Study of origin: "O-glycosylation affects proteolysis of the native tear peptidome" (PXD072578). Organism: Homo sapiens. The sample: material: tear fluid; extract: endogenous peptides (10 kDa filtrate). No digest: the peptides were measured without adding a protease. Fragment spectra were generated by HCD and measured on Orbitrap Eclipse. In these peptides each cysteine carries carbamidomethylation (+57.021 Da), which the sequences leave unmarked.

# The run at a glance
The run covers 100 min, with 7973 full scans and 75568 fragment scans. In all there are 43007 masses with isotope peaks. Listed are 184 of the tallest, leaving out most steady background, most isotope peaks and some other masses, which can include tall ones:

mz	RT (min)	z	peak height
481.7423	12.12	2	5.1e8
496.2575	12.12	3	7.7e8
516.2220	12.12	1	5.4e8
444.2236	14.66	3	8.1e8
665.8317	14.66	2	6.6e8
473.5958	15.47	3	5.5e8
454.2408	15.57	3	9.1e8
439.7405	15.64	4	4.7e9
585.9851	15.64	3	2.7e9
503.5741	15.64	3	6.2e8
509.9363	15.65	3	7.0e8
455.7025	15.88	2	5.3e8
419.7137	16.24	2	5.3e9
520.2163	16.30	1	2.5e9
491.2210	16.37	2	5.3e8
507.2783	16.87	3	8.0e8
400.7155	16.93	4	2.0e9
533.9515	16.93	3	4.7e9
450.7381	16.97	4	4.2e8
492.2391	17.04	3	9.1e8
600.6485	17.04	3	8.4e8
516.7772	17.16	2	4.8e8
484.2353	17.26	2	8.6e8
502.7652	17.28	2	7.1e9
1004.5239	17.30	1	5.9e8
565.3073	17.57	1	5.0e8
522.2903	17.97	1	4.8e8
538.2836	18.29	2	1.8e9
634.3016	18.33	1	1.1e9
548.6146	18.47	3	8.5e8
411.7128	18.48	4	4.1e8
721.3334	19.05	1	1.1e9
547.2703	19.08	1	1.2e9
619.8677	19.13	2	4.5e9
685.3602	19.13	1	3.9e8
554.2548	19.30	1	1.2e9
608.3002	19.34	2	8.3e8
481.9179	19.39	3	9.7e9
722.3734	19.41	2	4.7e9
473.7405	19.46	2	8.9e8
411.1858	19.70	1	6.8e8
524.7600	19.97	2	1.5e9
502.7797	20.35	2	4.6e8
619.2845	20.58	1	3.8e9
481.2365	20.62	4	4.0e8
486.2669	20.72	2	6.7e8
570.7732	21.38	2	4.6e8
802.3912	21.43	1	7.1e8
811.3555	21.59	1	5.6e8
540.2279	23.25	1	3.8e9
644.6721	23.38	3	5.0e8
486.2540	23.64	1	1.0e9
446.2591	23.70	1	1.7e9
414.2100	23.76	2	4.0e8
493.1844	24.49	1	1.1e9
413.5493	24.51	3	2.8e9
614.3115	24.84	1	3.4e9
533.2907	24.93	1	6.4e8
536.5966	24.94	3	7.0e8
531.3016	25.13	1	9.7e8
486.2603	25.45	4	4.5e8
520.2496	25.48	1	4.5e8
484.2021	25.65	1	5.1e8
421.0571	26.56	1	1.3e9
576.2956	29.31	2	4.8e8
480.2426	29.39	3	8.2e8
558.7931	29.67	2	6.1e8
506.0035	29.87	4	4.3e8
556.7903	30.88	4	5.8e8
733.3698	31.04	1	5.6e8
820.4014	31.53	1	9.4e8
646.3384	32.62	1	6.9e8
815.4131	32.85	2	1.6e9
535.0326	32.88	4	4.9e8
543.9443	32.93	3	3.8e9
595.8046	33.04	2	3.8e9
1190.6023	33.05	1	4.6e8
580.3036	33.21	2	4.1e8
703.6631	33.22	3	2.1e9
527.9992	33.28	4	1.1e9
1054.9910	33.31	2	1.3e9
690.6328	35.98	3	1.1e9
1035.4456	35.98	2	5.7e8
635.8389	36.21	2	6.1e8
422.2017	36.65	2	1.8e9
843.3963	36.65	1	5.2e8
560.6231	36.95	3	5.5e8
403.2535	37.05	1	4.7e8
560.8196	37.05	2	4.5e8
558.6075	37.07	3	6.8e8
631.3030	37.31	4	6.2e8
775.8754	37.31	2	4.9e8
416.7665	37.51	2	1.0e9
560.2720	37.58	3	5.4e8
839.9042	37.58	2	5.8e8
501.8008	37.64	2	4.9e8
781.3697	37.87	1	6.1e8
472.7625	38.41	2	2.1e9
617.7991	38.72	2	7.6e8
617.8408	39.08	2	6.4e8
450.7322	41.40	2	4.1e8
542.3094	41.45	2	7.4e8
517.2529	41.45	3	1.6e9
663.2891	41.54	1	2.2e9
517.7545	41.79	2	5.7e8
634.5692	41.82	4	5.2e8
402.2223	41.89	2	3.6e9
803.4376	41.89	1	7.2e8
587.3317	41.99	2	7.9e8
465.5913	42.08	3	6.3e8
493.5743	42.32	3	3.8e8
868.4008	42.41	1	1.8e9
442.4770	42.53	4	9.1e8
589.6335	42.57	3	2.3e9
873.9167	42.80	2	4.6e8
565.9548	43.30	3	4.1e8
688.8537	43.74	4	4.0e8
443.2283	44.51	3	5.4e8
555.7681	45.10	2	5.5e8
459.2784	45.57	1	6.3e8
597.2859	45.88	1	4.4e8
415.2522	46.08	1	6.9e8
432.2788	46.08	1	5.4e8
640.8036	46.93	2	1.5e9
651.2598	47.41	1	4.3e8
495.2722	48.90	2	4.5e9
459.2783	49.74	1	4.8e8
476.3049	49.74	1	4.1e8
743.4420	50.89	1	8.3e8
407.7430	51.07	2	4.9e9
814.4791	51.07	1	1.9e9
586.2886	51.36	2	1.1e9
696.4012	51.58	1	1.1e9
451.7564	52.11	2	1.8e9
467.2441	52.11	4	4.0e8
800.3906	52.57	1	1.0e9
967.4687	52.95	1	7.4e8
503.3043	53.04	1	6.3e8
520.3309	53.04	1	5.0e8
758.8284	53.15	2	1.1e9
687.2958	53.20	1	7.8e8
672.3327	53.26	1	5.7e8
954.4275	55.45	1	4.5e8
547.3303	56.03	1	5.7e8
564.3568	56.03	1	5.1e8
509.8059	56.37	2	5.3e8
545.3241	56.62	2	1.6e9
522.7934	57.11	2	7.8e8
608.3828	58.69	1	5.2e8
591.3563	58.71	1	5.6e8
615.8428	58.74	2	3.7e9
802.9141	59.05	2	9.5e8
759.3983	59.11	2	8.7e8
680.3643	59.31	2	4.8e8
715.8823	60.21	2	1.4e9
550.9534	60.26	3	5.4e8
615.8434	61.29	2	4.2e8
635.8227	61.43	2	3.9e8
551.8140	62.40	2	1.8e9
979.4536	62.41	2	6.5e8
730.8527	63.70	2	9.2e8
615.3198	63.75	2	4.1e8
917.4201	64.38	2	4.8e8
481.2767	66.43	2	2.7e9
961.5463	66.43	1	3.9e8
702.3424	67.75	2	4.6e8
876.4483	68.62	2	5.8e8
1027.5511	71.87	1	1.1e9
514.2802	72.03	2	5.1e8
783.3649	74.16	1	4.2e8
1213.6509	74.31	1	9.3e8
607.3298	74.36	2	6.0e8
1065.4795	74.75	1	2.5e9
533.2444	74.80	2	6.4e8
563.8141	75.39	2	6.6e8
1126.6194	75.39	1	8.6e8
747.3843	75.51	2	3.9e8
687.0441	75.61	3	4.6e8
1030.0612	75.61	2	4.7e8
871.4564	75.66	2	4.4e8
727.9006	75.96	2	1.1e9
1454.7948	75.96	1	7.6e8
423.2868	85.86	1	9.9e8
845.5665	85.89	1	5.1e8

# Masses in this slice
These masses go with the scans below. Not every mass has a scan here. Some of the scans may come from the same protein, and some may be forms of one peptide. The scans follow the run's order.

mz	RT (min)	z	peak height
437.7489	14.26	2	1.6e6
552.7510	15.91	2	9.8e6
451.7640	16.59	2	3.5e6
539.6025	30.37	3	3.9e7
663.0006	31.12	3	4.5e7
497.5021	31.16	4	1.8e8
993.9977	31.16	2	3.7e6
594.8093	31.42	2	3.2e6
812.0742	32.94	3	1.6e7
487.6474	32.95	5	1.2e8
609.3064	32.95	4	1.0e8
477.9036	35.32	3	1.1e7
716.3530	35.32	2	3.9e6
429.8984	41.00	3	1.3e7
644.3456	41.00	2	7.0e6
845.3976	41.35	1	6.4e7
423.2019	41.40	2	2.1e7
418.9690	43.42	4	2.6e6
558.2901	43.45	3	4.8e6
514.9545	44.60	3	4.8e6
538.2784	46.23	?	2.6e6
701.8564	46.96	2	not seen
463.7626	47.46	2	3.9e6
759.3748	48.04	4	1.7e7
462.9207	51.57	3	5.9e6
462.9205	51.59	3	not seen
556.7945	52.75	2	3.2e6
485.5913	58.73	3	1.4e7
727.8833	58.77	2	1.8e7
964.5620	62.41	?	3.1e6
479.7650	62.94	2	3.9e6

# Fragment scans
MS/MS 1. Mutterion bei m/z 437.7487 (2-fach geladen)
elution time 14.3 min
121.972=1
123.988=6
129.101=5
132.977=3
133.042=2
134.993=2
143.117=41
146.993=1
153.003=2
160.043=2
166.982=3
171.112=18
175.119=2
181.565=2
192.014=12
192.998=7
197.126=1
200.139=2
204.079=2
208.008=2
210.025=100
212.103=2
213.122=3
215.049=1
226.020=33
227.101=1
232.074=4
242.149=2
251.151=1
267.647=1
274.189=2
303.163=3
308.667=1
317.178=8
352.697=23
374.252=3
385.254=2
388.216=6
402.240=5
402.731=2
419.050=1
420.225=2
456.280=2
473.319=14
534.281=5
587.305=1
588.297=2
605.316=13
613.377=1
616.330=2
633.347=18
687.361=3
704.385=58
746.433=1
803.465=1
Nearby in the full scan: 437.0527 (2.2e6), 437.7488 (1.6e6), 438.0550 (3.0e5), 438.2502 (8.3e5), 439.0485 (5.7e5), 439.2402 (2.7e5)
Fragment ions:
* 274.19 = y2+
* 473.32 = y4+
* 633.35 = y5+
* 317.18 = y5++
* 704.39 = y6+
* 352.70 = y6++
* 803.47 = y7+
* 171.11 = b2+
* 242.15 = b3+
* 385.25 = y3-NH3+
* 616.33 = y5-NH3+
* 308.67 = y5-NH3++
* 687.36 = y6-NH3+
* 143.12 = a2+
* 200.14 = int. AK
* 204.08 = int. AC-CO
* 232.07 = int. AC
* 133.04 = imm. C(cam)
Top candidate: AVACAKRV
Reliability: probable, 90%

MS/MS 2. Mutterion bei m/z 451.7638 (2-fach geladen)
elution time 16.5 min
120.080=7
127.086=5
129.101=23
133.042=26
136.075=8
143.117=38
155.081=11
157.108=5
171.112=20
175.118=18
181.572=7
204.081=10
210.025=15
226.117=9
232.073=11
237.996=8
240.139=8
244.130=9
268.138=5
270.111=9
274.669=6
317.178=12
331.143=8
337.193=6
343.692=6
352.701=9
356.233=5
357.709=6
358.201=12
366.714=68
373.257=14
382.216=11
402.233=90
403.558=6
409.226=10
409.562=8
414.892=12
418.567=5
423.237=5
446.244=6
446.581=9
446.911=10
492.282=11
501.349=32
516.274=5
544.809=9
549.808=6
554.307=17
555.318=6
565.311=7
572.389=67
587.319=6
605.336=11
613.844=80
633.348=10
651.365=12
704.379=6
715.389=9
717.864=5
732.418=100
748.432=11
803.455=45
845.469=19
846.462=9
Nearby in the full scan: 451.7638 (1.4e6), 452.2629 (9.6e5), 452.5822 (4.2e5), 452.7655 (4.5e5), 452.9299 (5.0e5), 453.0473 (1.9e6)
Fragment ions:
* 373.26 = y3+
* 501.35 = y4+
* 572.39 = y5+
* 732.42 = y6+
* 366.71 = y6++
* 803.46 = y7+
* 402.23 = y7++
* 171.11 = b2+
* 331.14 = b3+
* 343.69 = b6++
* 356.23 = y3-NH3+
* 715.39 = y6-NH3+
* 358.20 = y6-NH3++
* 143.12 = a2+
* 204.08 = int. AC-CO
* 232.07 = int. AC
* 516.27 = int. CAKR
* 133.04 = imm. C(cam)
Top candidate: VACAKRVV
Reliability: confident, 99%

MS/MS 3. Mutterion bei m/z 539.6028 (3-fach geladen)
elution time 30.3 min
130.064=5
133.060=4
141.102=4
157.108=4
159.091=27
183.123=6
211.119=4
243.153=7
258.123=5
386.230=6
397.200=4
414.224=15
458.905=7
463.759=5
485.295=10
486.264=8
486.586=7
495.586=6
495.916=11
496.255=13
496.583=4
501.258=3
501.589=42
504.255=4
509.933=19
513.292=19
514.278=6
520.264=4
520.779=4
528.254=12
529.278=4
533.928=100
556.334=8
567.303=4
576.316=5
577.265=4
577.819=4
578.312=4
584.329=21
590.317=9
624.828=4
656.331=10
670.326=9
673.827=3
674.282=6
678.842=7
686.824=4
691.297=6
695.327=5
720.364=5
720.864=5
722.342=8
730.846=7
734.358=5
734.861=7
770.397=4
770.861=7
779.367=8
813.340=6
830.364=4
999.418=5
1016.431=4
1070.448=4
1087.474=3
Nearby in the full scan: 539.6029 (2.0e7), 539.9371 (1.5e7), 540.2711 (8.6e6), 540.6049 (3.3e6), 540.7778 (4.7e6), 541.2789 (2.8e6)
Fragment ions:
* 133.06 = y1+
* 691.30 = y5+
* 695.33 = y10++
* 730.85 = y11++
* 414.22 = b3+
* 513.29 = b4+
* 584.33 = b5+
* 770.40 = b6+
* 463.76 = b7++
* 520.78 = b8++
* 678.84 = b10++
* 830.36 = y6-NH3+
* 1016.43 = y7-NH3+
* 1087.47 = y8-NH3+
* 686.82 = y10-NH3++
* 722.34 = y11-NH3++
* 211.12 = b2-NH3+
* 397.20 = b3-NH3+
* 567.30 = b5-NH3+
* 590.32 = b9-NH3++
* 670.33 = b10-NH3++
* 734.36 = b11-NH3++
* 386.23 = a3+
* 485.30 = a4+
* 556.33 = a5+
* 533.93 = precursor-NH3+++
* 258.12 = int. AW
* 159.09 = imm. W
* 734.86 = b11-NH3++ isotope
Top candidate: RAWVAWRNRCQN
Reliability: confident, 99%

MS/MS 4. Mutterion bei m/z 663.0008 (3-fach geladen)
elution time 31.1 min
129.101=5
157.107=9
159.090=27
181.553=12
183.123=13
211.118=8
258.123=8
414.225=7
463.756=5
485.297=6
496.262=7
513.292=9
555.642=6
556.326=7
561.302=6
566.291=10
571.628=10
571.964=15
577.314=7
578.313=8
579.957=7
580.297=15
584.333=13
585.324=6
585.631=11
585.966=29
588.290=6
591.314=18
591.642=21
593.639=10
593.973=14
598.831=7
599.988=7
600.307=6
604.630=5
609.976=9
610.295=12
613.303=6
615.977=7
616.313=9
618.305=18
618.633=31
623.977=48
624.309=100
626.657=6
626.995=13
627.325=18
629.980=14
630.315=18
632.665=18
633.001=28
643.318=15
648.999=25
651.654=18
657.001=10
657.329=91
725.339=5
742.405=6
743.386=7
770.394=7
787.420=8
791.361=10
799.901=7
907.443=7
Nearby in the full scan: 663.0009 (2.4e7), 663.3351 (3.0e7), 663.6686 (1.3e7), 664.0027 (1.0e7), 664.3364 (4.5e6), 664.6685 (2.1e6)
Compared with scan 3, this peptide measures about 370.19 Da heavier. Shared peaks include scan 3's b3+, b4+, b5+ and b7++.
Fragment ions:
* 791.36 = y6+
* 414.23 = b3+
* 513.29 = b4+
* 584.33 = b5+
* 463.76 = b7++
* 598.83 = b9++
* 799.90 = b12++
* 613.30 = y5-H2O+
* 907.44 = y14-NH3++
* 211.12 = b2-NH3+
* 496.26 = b4-NH3+
* 485.30 = a4+
* 657.00 = precursor-H2O+++
* 657.33 = precursor-NH3+++
* 159.09 = imm. W
Top candidate: RAWVAWRNRCQNRDV
Reliability: probable, 90%

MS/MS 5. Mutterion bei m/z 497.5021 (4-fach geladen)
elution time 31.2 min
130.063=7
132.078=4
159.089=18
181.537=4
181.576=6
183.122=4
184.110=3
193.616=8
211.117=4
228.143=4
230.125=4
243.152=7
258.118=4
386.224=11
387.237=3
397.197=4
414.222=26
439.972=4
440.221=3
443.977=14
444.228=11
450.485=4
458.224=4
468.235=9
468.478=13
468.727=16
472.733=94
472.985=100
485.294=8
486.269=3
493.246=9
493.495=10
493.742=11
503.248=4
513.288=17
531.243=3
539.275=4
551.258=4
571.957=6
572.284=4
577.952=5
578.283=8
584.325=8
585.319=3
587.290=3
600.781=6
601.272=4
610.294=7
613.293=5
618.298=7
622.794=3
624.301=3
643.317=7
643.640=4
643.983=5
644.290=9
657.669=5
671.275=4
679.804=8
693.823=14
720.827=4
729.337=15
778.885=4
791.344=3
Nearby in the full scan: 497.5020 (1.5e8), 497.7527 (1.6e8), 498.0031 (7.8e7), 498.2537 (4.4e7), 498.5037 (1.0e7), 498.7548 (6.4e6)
The same neutral mass as scan 4, at another charge and at about the same time. The peaks in common include scan 4's b3+, b4+, b5+ and y6+.
Fragment ions:
* 503.25 = y4+
* 791.34 = y6+
* 531.24 = y8++
* 587.29 = y13+++
* 228.14 = b2+
* 414.22 = b3+
* 513.29 = b4+
* 584.33 = b5+
* 613.29 = y5-H2O+
* 600.78 = y9-NH3++
* 693.82 = y10-NH3++
* 729.34 = y11-NH3++
* 778.89 = y12-NH3++
* 211.12 = b2-NH3+
* 397.20 = b3-NH3+
* 386.22 = a3+
* 485.29 = a4+
* 493.25 = precursor-NH3++++
* 159.09 = imm. W
* 493.50 = precursor-NH3++++ isotope
* 493.74 = precursor-NH3++++ 2nd isotope
Top candidate: RAWVAWRNRCQNRDV
Reliability: confident, 99%

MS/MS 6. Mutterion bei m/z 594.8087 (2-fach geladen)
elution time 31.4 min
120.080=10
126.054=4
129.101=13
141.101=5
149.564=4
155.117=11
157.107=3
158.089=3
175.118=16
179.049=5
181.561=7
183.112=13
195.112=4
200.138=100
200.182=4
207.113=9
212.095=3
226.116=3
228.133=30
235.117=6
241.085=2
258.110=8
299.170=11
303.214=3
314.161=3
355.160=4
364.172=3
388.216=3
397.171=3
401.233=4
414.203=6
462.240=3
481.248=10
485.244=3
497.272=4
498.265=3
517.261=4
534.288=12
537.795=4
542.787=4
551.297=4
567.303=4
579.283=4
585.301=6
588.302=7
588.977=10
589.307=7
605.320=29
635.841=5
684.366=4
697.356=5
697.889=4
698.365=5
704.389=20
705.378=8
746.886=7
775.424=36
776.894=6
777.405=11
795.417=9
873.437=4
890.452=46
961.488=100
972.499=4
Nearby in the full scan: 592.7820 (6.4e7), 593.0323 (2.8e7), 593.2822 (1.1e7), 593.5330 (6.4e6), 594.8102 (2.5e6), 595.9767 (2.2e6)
Fragment ions:
* 175.12 = y1+
* 303.21 = y2+
* 534.29 = y4+
* 605.32 = y5+
* 704.39 = y6+
* 775.42 = y7+
* 388.22 = y7++
* 890.45 = y8+
* 961.49 = y9+
* 481.25 = y9++
* 537.80 = y10++
* 228.13 = b2+
* 299.17 = b3+
* 414.20 = b4+
* 157.11 = y1-H2O+
* 158.09 = y1-NH3+
* 517.26 = y4-NH3+
* 397.17 = b4-NH3+
* 200.14 = a2+
* 258.11 = int. ADA
Top candidate: NIADAVACAKR
Reliability: confident, 99%

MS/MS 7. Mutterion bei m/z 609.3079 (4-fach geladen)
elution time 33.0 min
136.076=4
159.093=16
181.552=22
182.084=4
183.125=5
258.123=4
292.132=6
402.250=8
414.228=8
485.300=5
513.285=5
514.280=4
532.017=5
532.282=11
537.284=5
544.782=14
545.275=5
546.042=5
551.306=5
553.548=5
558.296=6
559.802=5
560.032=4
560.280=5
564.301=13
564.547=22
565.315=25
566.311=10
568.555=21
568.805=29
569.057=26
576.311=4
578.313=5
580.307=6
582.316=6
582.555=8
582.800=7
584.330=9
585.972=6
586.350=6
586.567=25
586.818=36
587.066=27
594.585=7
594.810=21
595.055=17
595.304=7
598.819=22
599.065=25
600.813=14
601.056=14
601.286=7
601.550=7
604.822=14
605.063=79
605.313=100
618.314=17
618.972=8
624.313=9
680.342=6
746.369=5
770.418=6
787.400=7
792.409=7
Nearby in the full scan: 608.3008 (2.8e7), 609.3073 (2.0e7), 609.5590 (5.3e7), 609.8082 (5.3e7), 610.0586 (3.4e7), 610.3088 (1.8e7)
Compared with scan 4, the neutral mass is about 447.22 Da heavier. Recurring here: that scan's b3+, b4+, b5+ and b9++.
Fragment ions:
* 182.08 = y1+
* 565.32 = y4+
* 680.34 = y5+
* 414.23 = b3+
* 513.29 = b4+
* 584.33 = b5+
* 770.42 = b6+
* 598.82 = b9++
* 292.13 = y2-H2O+
* 566.31 = b5-H2O+
* 485.30 = a4+
* 604.82 = precursor-H2O++++
* 605.06 = precursor-NH3++++
* 136.08 = imm. Y
* 159.09 = imm. W
* 605.31 = precursor-NH3++++ isotope
Top candidate: RAWVAWRNRCQNRDVRQY
Reliability: probable, 90%

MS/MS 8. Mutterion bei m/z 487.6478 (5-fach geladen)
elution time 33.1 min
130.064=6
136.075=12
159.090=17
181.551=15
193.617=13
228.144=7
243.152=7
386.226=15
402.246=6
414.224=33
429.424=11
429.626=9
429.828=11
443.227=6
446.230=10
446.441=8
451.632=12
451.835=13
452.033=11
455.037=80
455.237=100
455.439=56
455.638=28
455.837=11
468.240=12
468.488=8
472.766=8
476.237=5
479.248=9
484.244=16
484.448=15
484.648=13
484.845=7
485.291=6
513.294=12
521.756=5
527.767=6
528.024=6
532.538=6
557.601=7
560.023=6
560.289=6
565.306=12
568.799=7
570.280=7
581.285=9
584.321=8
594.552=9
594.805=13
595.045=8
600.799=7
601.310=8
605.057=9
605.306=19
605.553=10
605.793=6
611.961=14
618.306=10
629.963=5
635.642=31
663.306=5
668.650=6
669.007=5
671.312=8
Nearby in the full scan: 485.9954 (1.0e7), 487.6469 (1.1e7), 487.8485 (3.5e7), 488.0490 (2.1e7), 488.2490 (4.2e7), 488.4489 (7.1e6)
Same neutral mass as scan 7, at another charge and at about the same time. The peaks in common include that scan's b3+, b4+, b5+ and y4+.
Fragment ions:
* 565.31 = y4+
* 228.14 = b2+
* 414.22 = b3+
* 513.29 = b4+
* 584.32 = b5+
* 663.31 = y5-NH3+
* 455.24 = b7-NH3++
* 386.23 = a3+
* 484.24 = precursor-NH3^5
* 136.08 = imm. Y
* 159.09 = imm. W
* 484.45 = precursor-NH3^5 isotope
* 484.65 = precursor-NH3^5 2nd isotope
* 484.85 = precursor-NH3^5 3rd isotope
Top candidate: RAWVAWRNRCQNRDVRQY
Reliability: probable, 90%

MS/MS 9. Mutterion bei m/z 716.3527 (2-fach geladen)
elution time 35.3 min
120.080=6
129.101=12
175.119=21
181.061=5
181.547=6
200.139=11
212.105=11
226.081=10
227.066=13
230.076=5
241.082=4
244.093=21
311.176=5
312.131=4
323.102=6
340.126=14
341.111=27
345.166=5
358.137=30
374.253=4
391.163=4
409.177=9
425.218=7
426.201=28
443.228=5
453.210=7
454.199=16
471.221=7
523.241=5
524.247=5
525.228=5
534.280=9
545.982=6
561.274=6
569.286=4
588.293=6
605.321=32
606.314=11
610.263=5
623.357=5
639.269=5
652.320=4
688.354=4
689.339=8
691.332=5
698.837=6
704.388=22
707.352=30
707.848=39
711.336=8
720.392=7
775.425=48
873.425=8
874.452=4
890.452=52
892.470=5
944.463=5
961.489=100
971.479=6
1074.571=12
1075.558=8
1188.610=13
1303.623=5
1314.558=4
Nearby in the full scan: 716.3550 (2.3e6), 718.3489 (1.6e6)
Relative to scan 6, this peptide measures about 243.09 Da heavier. Shared peaks include that scan's y1+, y4+, y5+, y6+, y7+, y8+ and y9+. Moved by the same mass: that scan's b2+ to 471.22 (b4+ here).
Fragment ions:
* 175.12 = y1+
* 374.25 = y3+
* 534.28 = y4+
* 605.32 = y5+
* 704.39 = y6+
* 775.43 = y7+
* 890.45 = y8+
* 961.49 = y9+
* 1074.57 = y10+
* 1188.61 = y11+
* 652.32 = y12++
* 244.09 = b2+
* 358.14 = b3+
* 471.22 = b4+
* 588.29 = y5-NH3+
* 873.43 = y8-NH3+
* 944.46 = y9-NH3+
* 226.08 = b2-H2O+
* 227.07 = b2-NH3+
* 340.13 = b3-H2O+
* 341.11 = b3-NH3+
* 453.21 = b4-H2O+
* 454.20 = b4-NH3+
* 524.25 = b5-H2O+
* 525.23 = b5-NH3+
* 639.27 = b6-H2O+
* 443.23 = a4+
* 707.35 = precursor-H2O++
* 707.85 = precursor-NH3++
* 200.14 = int. AK
* 230.08 = int. DN
Top candidate: QDNIADAVACAKR
Reliability: confident, 99%

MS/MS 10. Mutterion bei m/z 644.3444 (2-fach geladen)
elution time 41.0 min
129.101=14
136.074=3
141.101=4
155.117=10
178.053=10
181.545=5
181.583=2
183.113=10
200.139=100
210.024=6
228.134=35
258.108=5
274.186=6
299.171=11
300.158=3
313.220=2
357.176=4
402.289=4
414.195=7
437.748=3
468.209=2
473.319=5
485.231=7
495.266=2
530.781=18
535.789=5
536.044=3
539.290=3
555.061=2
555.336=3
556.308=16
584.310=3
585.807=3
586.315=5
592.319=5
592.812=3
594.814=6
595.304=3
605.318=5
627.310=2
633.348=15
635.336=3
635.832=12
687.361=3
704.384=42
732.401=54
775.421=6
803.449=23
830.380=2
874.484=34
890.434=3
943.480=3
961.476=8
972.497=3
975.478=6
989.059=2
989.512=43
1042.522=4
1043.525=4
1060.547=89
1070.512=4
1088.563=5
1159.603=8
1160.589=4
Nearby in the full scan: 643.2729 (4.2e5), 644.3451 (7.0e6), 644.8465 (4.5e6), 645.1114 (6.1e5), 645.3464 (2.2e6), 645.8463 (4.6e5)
Against scan 6, the neutral mass is about 99.07 Da heavier. Shared peaks include scan 6's b2+, b3+ and b4+. Shifted by that mass: scan 6's y1+ to 274.19 (y2+ here), y2+ to 402.29 (y3+ here), y4+ to 633.35 (y5+ here), y5+ to 704.38 (y6+ here), y6+ to 803.45 (y7+ here).
Fragment ions:
* 274.19 = y2+
* 402.29 = y3+
* 473.32 = y4+
* 633.35 = y5+
* 704.38 = y6+
* 803.45 = y7+
* 874.48 = y8+
* 437.75 = y8++
* 989.51 = y9+
* 495.27 = y9++
* 1060.55 = y10+
* 530.78 = y10++
* 228.13 = b2+
* 299.17 = b3+
* 414.20 = b4+
* 485.23 = b5+
* 584.31 = b6+
* 585.81 = b11++
* 687.36 = y6-NH3+
* 972.50 = y9-NH3+
* 1043.53 = y10-NH3+
* 468.21 = b5-NH3+
* 200.14 = a2+
* 556.31 = a6+
* 635.34 = precursor-H2O++
* 635.83 = precursor-NH3++
* 258.11 = int. ADA
* 357.18 = int. ADAV
Top candidate: NIADAVACAKRV
Reliability: confident, 99%

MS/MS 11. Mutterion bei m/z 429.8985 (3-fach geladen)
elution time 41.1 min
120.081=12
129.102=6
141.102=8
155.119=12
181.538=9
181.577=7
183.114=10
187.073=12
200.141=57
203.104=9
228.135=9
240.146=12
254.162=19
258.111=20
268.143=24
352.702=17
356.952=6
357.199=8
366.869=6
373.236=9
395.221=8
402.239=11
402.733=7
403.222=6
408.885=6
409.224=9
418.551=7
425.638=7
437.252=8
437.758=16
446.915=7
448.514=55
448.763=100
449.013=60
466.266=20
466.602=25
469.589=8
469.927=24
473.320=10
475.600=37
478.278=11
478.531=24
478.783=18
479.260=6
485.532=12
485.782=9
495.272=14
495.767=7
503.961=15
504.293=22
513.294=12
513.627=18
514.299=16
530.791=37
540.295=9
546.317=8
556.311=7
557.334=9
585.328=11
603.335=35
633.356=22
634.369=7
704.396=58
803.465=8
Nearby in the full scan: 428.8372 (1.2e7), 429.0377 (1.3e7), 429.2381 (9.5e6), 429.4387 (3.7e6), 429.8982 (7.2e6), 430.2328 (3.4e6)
Same neutral mass as scan 10, in a different charge state and at about the same time. Shared peaks include that scan's b2+, y4+, y5+, y6+, y7+, y8++, y9++ and y10++.
Fragment ions:
* 473.32 = y4+
* 633.36 = y5+
* 704.40 = y6+
* 352.70 = y6++
* 803.47 = y7+
* 402.24 = y7++
* 437.76 = y8++
* 495.27 = y9++
* 530.79 = y10++
* 228.14 = b2+
* 200.14 = a2+
* 258.11 = int. ADA
Top candidate: NIADAVACAKRV
Reliability: confident, 99%

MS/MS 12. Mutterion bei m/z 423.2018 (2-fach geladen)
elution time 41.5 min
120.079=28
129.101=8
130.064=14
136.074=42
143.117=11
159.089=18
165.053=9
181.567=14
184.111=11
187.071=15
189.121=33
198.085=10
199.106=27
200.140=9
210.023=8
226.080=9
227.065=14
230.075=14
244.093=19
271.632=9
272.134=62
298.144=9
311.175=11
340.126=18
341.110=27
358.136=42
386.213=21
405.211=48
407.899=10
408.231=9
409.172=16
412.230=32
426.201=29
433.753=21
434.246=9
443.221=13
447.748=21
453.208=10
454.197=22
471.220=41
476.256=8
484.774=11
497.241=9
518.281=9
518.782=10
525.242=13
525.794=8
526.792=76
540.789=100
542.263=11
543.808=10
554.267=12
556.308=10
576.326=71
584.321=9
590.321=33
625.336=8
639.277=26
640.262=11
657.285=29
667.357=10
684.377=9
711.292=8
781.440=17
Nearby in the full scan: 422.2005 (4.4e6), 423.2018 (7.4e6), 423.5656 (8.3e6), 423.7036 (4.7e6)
Relative to scan 9, the neutral mass is about 586.30 Da lighter. The peaks in common include scan 9's b2+, b3+ and b4+. Moved by the same mass: scan 9's y7+ to 189.12 (y2+ here).
Fragment ions:
* 189.12 = y2+
* 244.09 = b2+
* 358.14 = b3+
* 471.22 = b4+
* 542.26 = b5+
* 657.29 = b6+
* 226.08 = b2-H2O+
* 227.07 = b2-NH3+
* 340.13 = b3-H2O+
* 341.11 = b3-NH3+
* 453.21 = b4-H2O+
* 454.20 = b4-NH3+
* 639.28 = b6-H2O+
* 640.26 = b6-NH3+
* 711.29 = b7-NH3+
Top candidate: QDNIADAV
Reliability: probable, 95%

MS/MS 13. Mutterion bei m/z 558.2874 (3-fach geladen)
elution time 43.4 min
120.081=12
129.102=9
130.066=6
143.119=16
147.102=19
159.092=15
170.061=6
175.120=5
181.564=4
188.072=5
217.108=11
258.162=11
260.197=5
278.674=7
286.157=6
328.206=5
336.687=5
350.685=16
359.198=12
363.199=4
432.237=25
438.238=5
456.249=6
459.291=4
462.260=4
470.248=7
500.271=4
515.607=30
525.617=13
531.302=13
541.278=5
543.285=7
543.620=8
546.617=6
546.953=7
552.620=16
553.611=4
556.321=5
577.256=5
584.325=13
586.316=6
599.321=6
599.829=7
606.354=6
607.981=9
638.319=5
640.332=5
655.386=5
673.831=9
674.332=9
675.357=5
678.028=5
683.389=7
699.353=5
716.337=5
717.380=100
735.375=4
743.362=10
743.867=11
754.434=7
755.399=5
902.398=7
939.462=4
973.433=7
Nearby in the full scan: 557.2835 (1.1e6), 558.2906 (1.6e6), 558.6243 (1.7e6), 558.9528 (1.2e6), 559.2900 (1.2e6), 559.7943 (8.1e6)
Fragment ions:
* 577.26 = y4+
* 638.32 = y9++
* 673.83 = y10++
* 584.33 = b5+
* 683.39 = b6+
* 754.43 = b7+
* 716.34 = y5-NH3+
* 902.40 = y6-NH3+
* 973.43 = y7-NH3+
* 743.36 = y11-NH3++
* 675.36 = b11-NH3++
* 755.40 = b12-NH3++
* 143.12 = a2+
* 552.62 = precursor-NH3+++
* 159.09 = imm. W
* 674.33 = y10++ isotope
* 743.87 = y11-NH3++ isotope
Top candidate: GIRAWVAWRNRCQ
Reliability: confident, 99%

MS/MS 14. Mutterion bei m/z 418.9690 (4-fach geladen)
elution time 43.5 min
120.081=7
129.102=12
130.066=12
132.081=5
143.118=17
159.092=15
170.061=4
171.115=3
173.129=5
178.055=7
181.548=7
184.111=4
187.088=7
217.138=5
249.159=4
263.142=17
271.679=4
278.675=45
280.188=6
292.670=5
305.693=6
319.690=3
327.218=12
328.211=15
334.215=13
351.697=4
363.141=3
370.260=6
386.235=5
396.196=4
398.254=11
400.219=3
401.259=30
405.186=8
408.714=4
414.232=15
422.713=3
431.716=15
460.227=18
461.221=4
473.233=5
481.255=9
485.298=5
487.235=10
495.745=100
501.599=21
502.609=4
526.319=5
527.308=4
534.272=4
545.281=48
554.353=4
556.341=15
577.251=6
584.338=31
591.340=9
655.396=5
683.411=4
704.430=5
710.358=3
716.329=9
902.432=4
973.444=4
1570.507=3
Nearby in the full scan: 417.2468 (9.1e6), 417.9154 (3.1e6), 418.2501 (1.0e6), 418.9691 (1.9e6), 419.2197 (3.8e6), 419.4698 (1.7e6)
Fragment ions:
* 577.25 = y4+
* 460.23 = y6++
* 495.75 = y7++
* 545.28 = y8++
* 501.60 = y11+++
* 171.12 = b2+
* 327.22 = b3+
* 398.25 = b4+
* 584.34 = b5+
* 292.67 = b5++
* 683.41 = b6+
* 716.33 = y5-NH3+
* 902.43 = y6-NH3+
* 973.44 = y7-NH3+
* 487.24 = y7-NH3++
* 143.12 = a2+
* 370.26 = a4+
* 556.34 = a5+
* 414.23 = int. RAW
* 159.09 = imm. W
Top candidate: GIRAWVAWRNRCQ
Reliability: confident, 99%

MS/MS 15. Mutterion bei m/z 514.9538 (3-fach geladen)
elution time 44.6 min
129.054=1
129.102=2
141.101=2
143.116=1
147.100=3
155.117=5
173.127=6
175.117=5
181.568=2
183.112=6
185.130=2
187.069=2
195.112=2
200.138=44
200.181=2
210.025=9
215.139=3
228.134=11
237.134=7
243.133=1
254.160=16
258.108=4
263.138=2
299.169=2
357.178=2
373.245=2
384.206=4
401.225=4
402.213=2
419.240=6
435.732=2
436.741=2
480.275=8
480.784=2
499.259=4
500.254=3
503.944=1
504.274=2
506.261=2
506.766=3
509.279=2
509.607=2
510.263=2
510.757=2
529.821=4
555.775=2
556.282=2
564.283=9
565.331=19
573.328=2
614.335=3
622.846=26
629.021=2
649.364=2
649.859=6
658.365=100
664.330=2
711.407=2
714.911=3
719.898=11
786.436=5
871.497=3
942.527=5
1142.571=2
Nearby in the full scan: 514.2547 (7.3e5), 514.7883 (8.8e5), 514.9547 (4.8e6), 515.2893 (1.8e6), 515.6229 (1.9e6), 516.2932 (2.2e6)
Relative to scan 10, this peptide measures about 255.17 Da heavier. Shared peaks include that scan's b2+ and b3+. Shifted by that mass, divided by the ion's charge: scan 10's y8++ to 565.33 (y10++ here), y9++ to 622.85 (y11++ here), y10++ to 658.37 (y12++ here).
Fragment ions:
* 175.12 = y1+
* 480.28 = y8++
* 529.82 = y9++
* 565.33 = y10++
* 622.85 = y11++
* 658.37 = y12++
* 714.91 = y13++
* 228.13 = b2+
* 299.17 = b3+
* 871.50 = y7-NH3+
* 942.53 = y8-NH3+
* 614.34 = y11-NH3++
* 649.36 = y12-H2O++
* 649.86 = y12-NH3++
* 200.14 = a2+
* 509.28 = precursor-NH3+++
* 185.13 = int. IA
* 187.07 = int. AD
* 258.11 = int. ADA
* 357.18 = int. ADAV
Top candidate: NIADAVACAKRVVR
Reliability: confident, 98%

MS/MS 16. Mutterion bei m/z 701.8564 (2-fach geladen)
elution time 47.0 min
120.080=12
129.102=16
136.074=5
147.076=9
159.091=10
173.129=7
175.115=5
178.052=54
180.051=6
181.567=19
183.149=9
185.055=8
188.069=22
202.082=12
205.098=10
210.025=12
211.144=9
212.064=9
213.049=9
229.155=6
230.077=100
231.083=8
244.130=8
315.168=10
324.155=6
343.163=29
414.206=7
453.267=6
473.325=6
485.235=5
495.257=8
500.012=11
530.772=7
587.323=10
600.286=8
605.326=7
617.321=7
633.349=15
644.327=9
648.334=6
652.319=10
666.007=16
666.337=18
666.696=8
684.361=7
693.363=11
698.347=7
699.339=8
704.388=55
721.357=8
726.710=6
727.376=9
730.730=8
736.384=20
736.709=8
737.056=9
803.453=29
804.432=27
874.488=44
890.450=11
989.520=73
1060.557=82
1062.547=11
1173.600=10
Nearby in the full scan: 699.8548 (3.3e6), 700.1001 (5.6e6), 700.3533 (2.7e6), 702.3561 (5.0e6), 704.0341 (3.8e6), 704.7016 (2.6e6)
Compared with scan 10, this peptide measures about 115.02 Da heavier. The peaks in common include that scan's y5+, y6+, y7+, y8+, y9+, y9++, y10+ and y10++. Shifted by that mass: scan 10's b2+ to 343.16 (b3+ here), b6+ to 699.34 (b7+ here).
Fragment ions:
* 473.33 = y4+
* 633.35 = y5+
* 704.39 = y6+
* 803.45 = y7+
* 874.49 = y8+
* 989.52 = y9+
* 495.26 = y9++
* 1060.56 = y10+
* 530.77 = y10++
* 587.32 = y11++
* 230.08 = b2+
* 343.16 = b3+
* 414.21 = b4+
* 699.34 = b7+
* 212.06 = b2-H2O+
* 213.05 = b2-NH3+
* 202.08 = a2+
* 315.17 = a3+
Top candidate: DNIADAVACAKRV
Reliability: confident, 99%

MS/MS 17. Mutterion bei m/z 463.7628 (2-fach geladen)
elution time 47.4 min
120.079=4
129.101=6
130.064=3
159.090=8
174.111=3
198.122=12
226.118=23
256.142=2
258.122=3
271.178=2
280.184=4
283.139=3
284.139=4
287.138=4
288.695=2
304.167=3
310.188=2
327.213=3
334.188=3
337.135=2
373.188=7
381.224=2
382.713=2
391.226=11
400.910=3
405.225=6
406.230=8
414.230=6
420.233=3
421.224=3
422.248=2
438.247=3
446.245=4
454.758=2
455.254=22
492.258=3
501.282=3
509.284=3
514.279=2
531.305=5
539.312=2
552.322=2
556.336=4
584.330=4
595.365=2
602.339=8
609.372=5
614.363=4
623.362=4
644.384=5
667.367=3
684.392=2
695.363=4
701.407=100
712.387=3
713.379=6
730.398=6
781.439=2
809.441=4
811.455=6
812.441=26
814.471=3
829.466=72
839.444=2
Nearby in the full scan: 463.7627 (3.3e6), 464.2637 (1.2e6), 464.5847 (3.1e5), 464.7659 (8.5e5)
Fragment ions:
* 304.17 = y2+
* 531.31 = y4+
* 644.38 = y5+
* 701.41 = y6+
* 829.47 = y7+
* 226.12 = b2+
* 283.14 = b3+
* 552.32 = b5+
* 623.36 = b6+
* 809.44 = b7+
* 405.23 = b7++
* 514.28 = y4-NH3+
* 684.39 = y6-NH3+
* 812.44 = y7-NH3+
* 198.12 = a2+
* 595.37 = a6+
* 454.76 = precursor-H2O++
* 455.25 = precursor-NH3++
* 258.12 = int. AW
* 327.21 = int. GIR
* 159.09 = imm. W
Top candidate: PQGIRAWV
Reliability: confident, 99%

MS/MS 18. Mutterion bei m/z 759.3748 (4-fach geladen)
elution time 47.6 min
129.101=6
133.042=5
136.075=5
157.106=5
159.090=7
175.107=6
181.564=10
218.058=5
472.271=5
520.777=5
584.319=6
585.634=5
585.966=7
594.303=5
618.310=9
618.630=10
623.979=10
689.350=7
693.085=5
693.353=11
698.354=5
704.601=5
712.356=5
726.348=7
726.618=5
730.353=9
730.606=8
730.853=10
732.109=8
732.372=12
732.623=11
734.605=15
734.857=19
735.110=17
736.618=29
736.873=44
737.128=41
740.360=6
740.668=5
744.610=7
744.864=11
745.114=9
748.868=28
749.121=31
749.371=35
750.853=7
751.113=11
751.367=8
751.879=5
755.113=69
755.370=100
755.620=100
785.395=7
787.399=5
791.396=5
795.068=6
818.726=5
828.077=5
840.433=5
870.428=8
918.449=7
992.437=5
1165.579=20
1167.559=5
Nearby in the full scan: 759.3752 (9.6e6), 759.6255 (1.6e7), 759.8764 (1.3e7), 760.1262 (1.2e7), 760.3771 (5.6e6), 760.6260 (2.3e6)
Fragment ions:
* 175.11 = y2+
* 1165.58 = y10+
* 584.32 = b5+
* 520.78 = b8++
* 585.63 = b13+++
* 623.98 = b14+++
* 791.40 = b12-NH3++
* 755.11 = precursor-NH3++++
* 133.04 = imm. C(cam)
* 136.08 = imm. Y
* 159.09 = imm. W
* 585.97 = b13+++ isotope
* 755.37 = precursor-NH3++++ isotope
* 755.62 = precursor-NH3++++ 2nd isotope
Top candidate: RAWVAWRNRCQNRDVRQYVQGCGV
Reliability: possible, 60%

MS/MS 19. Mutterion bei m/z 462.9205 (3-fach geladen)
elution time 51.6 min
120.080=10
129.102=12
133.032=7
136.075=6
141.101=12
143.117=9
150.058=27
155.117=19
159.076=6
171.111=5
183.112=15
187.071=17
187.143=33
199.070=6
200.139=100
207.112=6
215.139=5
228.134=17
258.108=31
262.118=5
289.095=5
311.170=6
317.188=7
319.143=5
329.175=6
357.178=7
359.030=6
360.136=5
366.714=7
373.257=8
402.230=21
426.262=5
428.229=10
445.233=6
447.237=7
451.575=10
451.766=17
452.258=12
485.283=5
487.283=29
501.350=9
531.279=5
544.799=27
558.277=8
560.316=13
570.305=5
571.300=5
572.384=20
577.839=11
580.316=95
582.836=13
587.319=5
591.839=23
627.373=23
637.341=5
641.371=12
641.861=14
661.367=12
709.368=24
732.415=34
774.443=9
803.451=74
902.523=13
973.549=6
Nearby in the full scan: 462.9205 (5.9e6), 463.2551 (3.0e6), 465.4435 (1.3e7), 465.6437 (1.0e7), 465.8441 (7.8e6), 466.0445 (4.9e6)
Compared with scan 10, the neutral mass is about 99.07 Da heavier. Shared peaks include scan 10's b2+. Shifted by that mass: scan 10's y2+ to 373.26 (y3+ here), y3+ to 501.35 (y4+ here), y4+ to 572.38 (y5+ here), y5+ to 732.42 (y6+ here), y6+ to 803.45 (y7+ here).
Fragment ions:
* 373.26 = y3+
* 501.35 = y4+
* 572.38 = y5+
* 732.42 = y6+
* 366.71 = y6++
* 803.45 = y7+
* 402.23 = y7++
* 902.52 = y8+
* 451.77 = y8++
* 973.55 = y9+
* 487.28 = y9++
* 544.80 = y10++
* 580.32 = y11++
* 228.13 = b2+
* 571.30 = y11-H2O++
* 637.34 = b7-H2O+
* 200.14 = a2+
* 143.12 = int. AV-CO
* 159.08 = int. AD-CO
* 171.11 = int. AV
* 187.07 = int. AD
* 258.11 = int. ADA
* 357.18 = int. ADAV
Top candidate: NIADAVACAKRVV
Reliability: confident, 99%

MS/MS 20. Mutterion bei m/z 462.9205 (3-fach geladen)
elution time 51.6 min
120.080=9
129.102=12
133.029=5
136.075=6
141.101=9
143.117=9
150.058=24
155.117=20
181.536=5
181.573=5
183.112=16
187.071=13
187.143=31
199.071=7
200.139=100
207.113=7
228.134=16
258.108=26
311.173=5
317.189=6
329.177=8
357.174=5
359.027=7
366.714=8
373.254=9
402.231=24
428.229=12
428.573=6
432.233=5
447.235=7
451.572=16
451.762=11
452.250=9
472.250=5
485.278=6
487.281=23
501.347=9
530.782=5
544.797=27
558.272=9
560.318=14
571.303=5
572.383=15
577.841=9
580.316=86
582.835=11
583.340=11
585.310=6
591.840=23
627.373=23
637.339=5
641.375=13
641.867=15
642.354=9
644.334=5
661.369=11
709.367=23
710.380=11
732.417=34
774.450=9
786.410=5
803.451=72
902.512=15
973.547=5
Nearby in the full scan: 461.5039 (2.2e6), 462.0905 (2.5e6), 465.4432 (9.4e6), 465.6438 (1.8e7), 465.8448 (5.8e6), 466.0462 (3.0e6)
Same precursor as scan 19 and at about the same time. The peaks in common include scan 19's y7+, y7++, y8+, y8++, y9+, y9++, y10++ and y11++.
Fragment ions:
* 373.25 = y3+
* 501.35 = y4+
* 572.38 = y5+
* 732.42 = y6+
* 366.71 = y6++
* 803.45 = y7+
* 402.23 = y7++
* 902.51 = y8+
* 451.76 = y8++
* 973.55 = y9+
* 487.28 = y9++
* 544.80 = y10++
* 580.32 = y11++
* 228.13 = b2+
* 571.30 = y11-H2O++
* 637.34 = b7-H2O+
* 200.14 = a2+
* 187.07 = int. AD
* 258.11 = int. ADA
* 357.17 = int. ADAV
Top candidate: NIADAVACAKRVV
Reliability: confident, 99%

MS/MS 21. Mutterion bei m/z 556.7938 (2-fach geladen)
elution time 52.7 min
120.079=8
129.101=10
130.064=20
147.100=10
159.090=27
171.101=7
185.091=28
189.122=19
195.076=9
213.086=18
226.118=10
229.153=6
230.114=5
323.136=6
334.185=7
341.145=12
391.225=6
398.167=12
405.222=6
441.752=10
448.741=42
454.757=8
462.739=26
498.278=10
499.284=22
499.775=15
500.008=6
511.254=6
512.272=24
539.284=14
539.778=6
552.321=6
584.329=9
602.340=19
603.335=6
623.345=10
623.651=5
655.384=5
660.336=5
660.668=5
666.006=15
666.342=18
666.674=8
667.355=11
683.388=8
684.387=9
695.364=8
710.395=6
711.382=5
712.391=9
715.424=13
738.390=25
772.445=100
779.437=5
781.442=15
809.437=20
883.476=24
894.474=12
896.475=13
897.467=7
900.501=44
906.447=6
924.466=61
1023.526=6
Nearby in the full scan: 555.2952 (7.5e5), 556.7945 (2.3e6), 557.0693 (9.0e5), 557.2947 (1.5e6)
Fragment ions:
* 189.12 = y2+
* 602.34 = y5+
* 715.42 = y6+
* 772.45 = y7+
* 900.50 = y8+
* 499.28 = y9++
* 213.09 = b2+
* 341.15 = b3+
* 398.17 = b4+
* 511.25 = b5+
* 667.36 = b6+
* 334.19 = b6++
* 738.39 = b7+
* 924.47 = b8+
* 462.74 = b8++
* 1023.53 = b9+
* 512.27 = b9++
* 883.48 = y8-NH3+
* 195.08 = b2-H2O+
* 323.14 = b3-H2O+
* 906.45 = b8-H2O+
* 185.09 = a2+
* 710.40 = a7+
* 896.48 = a8+
* 226.12 = int. PQ
* 552.32 = int. PQGIR
* 159.09 = imm. W
Top candidate: DPQGIRAWVA
Reliability: confident, 99%

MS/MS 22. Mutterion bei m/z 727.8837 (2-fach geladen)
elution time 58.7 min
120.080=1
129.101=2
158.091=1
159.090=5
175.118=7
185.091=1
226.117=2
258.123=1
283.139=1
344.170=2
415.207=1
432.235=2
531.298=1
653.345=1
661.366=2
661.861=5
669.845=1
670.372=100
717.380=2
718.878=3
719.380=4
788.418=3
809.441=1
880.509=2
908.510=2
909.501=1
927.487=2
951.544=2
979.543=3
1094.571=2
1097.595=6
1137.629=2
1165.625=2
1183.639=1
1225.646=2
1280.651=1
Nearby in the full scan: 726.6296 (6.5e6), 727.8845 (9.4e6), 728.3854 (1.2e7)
Fragment ions:
* 175.12 = y1+
* 432.24 = y3+
* 531.30 = y4+
* 717.38 = y5+
* 788.42 = y6+
* 670.37 = y11++
* 1094.57 = b10+
* 1280.65 = b11+
* 158.09 = y1-NH3+
* 344.17 = y2-NH3+
* 415.21 = y3-NH3+
* 927.49 = y7-NH3+
* 1097.60 = y9-NH3+
* 1225.65 = y10-NH3+
* 661.86 = y11-NH3++
* 185.09 = a2+
* 718.88 = precursor-H2O++
* 226.12 = int. PQ
* 258.12 = int. AW
* 283.14 = int. PQG
* 159.09 = imm. W
* 719.38 = precursor-H2O++ isotope
Top candidate: DPQGIRAWVAWR
Reliability: confident, 99%

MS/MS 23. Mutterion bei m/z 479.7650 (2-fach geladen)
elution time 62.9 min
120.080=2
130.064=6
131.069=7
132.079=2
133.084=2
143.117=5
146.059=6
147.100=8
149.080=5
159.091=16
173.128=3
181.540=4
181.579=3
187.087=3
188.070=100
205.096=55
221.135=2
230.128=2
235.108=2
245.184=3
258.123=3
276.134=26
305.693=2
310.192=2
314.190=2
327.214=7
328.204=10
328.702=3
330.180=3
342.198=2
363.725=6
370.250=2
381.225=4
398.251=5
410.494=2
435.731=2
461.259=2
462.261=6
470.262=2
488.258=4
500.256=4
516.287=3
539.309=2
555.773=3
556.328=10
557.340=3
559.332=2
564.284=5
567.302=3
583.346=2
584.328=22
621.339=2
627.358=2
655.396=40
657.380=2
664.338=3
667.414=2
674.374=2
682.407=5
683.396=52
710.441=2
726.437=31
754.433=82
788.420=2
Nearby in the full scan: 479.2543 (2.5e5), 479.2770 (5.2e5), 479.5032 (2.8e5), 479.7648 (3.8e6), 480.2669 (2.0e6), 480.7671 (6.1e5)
Against scan 13, the neutral mass is about 714.32 Da lighter. The peaks in common include scan 13's b5+, b6+ and b7+.
Fragment ions:
* 205.10 = y1+
* 276.13 = y2+
* 788.42 = y6+
* 327.21 = b3+
* 398.25 = b4+
* 584.33 = b5+
* 683.40 = b6+
* 342.20 = b6++
* 754.43 = b7+
* 187.09 = y1-H2O+
* 258.12 = y2-H2O+
* 381.23 = b4-NH3+
* 567.30 = b5-NH3+
* 143.12 = a2+
* 726.44 = a7+
* 159.09 = imm. W
Top candidate: GIRAWVAW
Reliability: confident, 99%

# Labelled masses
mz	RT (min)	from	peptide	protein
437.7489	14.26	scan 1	AVACAKRV	LYZ
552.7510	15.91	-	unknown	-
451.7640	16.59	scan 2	VACAKRVV	LYZ
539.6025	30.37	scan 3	RAWVAWRNRCQN	LYZ
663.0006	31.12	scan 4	RAWVAWRNRCQNRDV	LYZ
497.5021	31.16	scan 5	RAWVAWRNRCQNRDV	LYZ
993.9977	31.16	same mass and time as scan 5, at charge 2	RAWVAWRNRCQNRDV	LYZ
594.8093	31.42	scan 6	NIADAVACAKR	LYZ
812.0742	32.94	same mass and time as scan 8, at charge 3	RAWVAWRNRCQNRDVRQY	LYZ
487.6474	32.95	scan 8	RAWVAWRNRCQNRDVRQY	LYZ
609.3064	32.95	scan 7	RAWVAWRNRCQNRDVRQY	LYZ
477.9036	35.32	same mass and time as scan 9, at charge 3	QDNIADAVACAKR	LYZ
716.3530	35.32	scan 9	QDNIADAVACAKR	LYZ
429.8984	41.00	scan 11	NIADAVACAKRV	LYZ
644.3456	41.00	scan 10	NIADAVACAKRV	LYZ
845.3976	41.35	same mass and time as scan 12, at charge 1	QDNIADAV	LYZ
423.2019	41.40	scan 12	QDNIADAV	LYZ
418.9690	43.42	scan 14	GIRAWVAWRNRCQ	LYZ
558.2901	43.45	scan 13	GIRAWVAWRNRCQ	LYZ
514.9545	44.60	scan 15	NIADAVACAKRVVR	LYZ
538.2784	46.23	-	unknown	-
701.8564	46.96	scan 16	DNIADAVACAKRV	LYZ
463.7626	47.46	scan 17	PQGIRAWV	LYZ
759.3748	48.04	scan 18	RAWVAWRNRCQNRDVRQYVQGCGV (uncertain)	LYZ, if the peptide is right
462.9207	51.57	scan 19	NIADAVACAKRVV	LYZ
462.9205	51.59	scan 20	NIADAVACAKRVV	LYZ
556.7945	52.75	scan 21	DPQGIRAWVA	LYZ
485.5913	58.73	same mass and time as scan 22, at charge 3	DPQGIRAWVAWR	LYZ
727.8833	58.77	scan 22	DPQGIRAWVAWR	LYZ
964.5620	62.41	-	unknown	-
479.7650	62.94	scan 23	GIRAWVAW	LYZ

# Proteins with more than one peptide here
- Scans 1, 2, 3, 4, 5, 6, 7, 8, 9, 10, 11, 12, 13, 14, 15, 16, 17, 19, 20, 21, 22 and 23: 17 peptides of Lysozyme C (LYZ, P61626). These scans cover residues 104-142 of its 148 residues. Scan 18 may belong here too.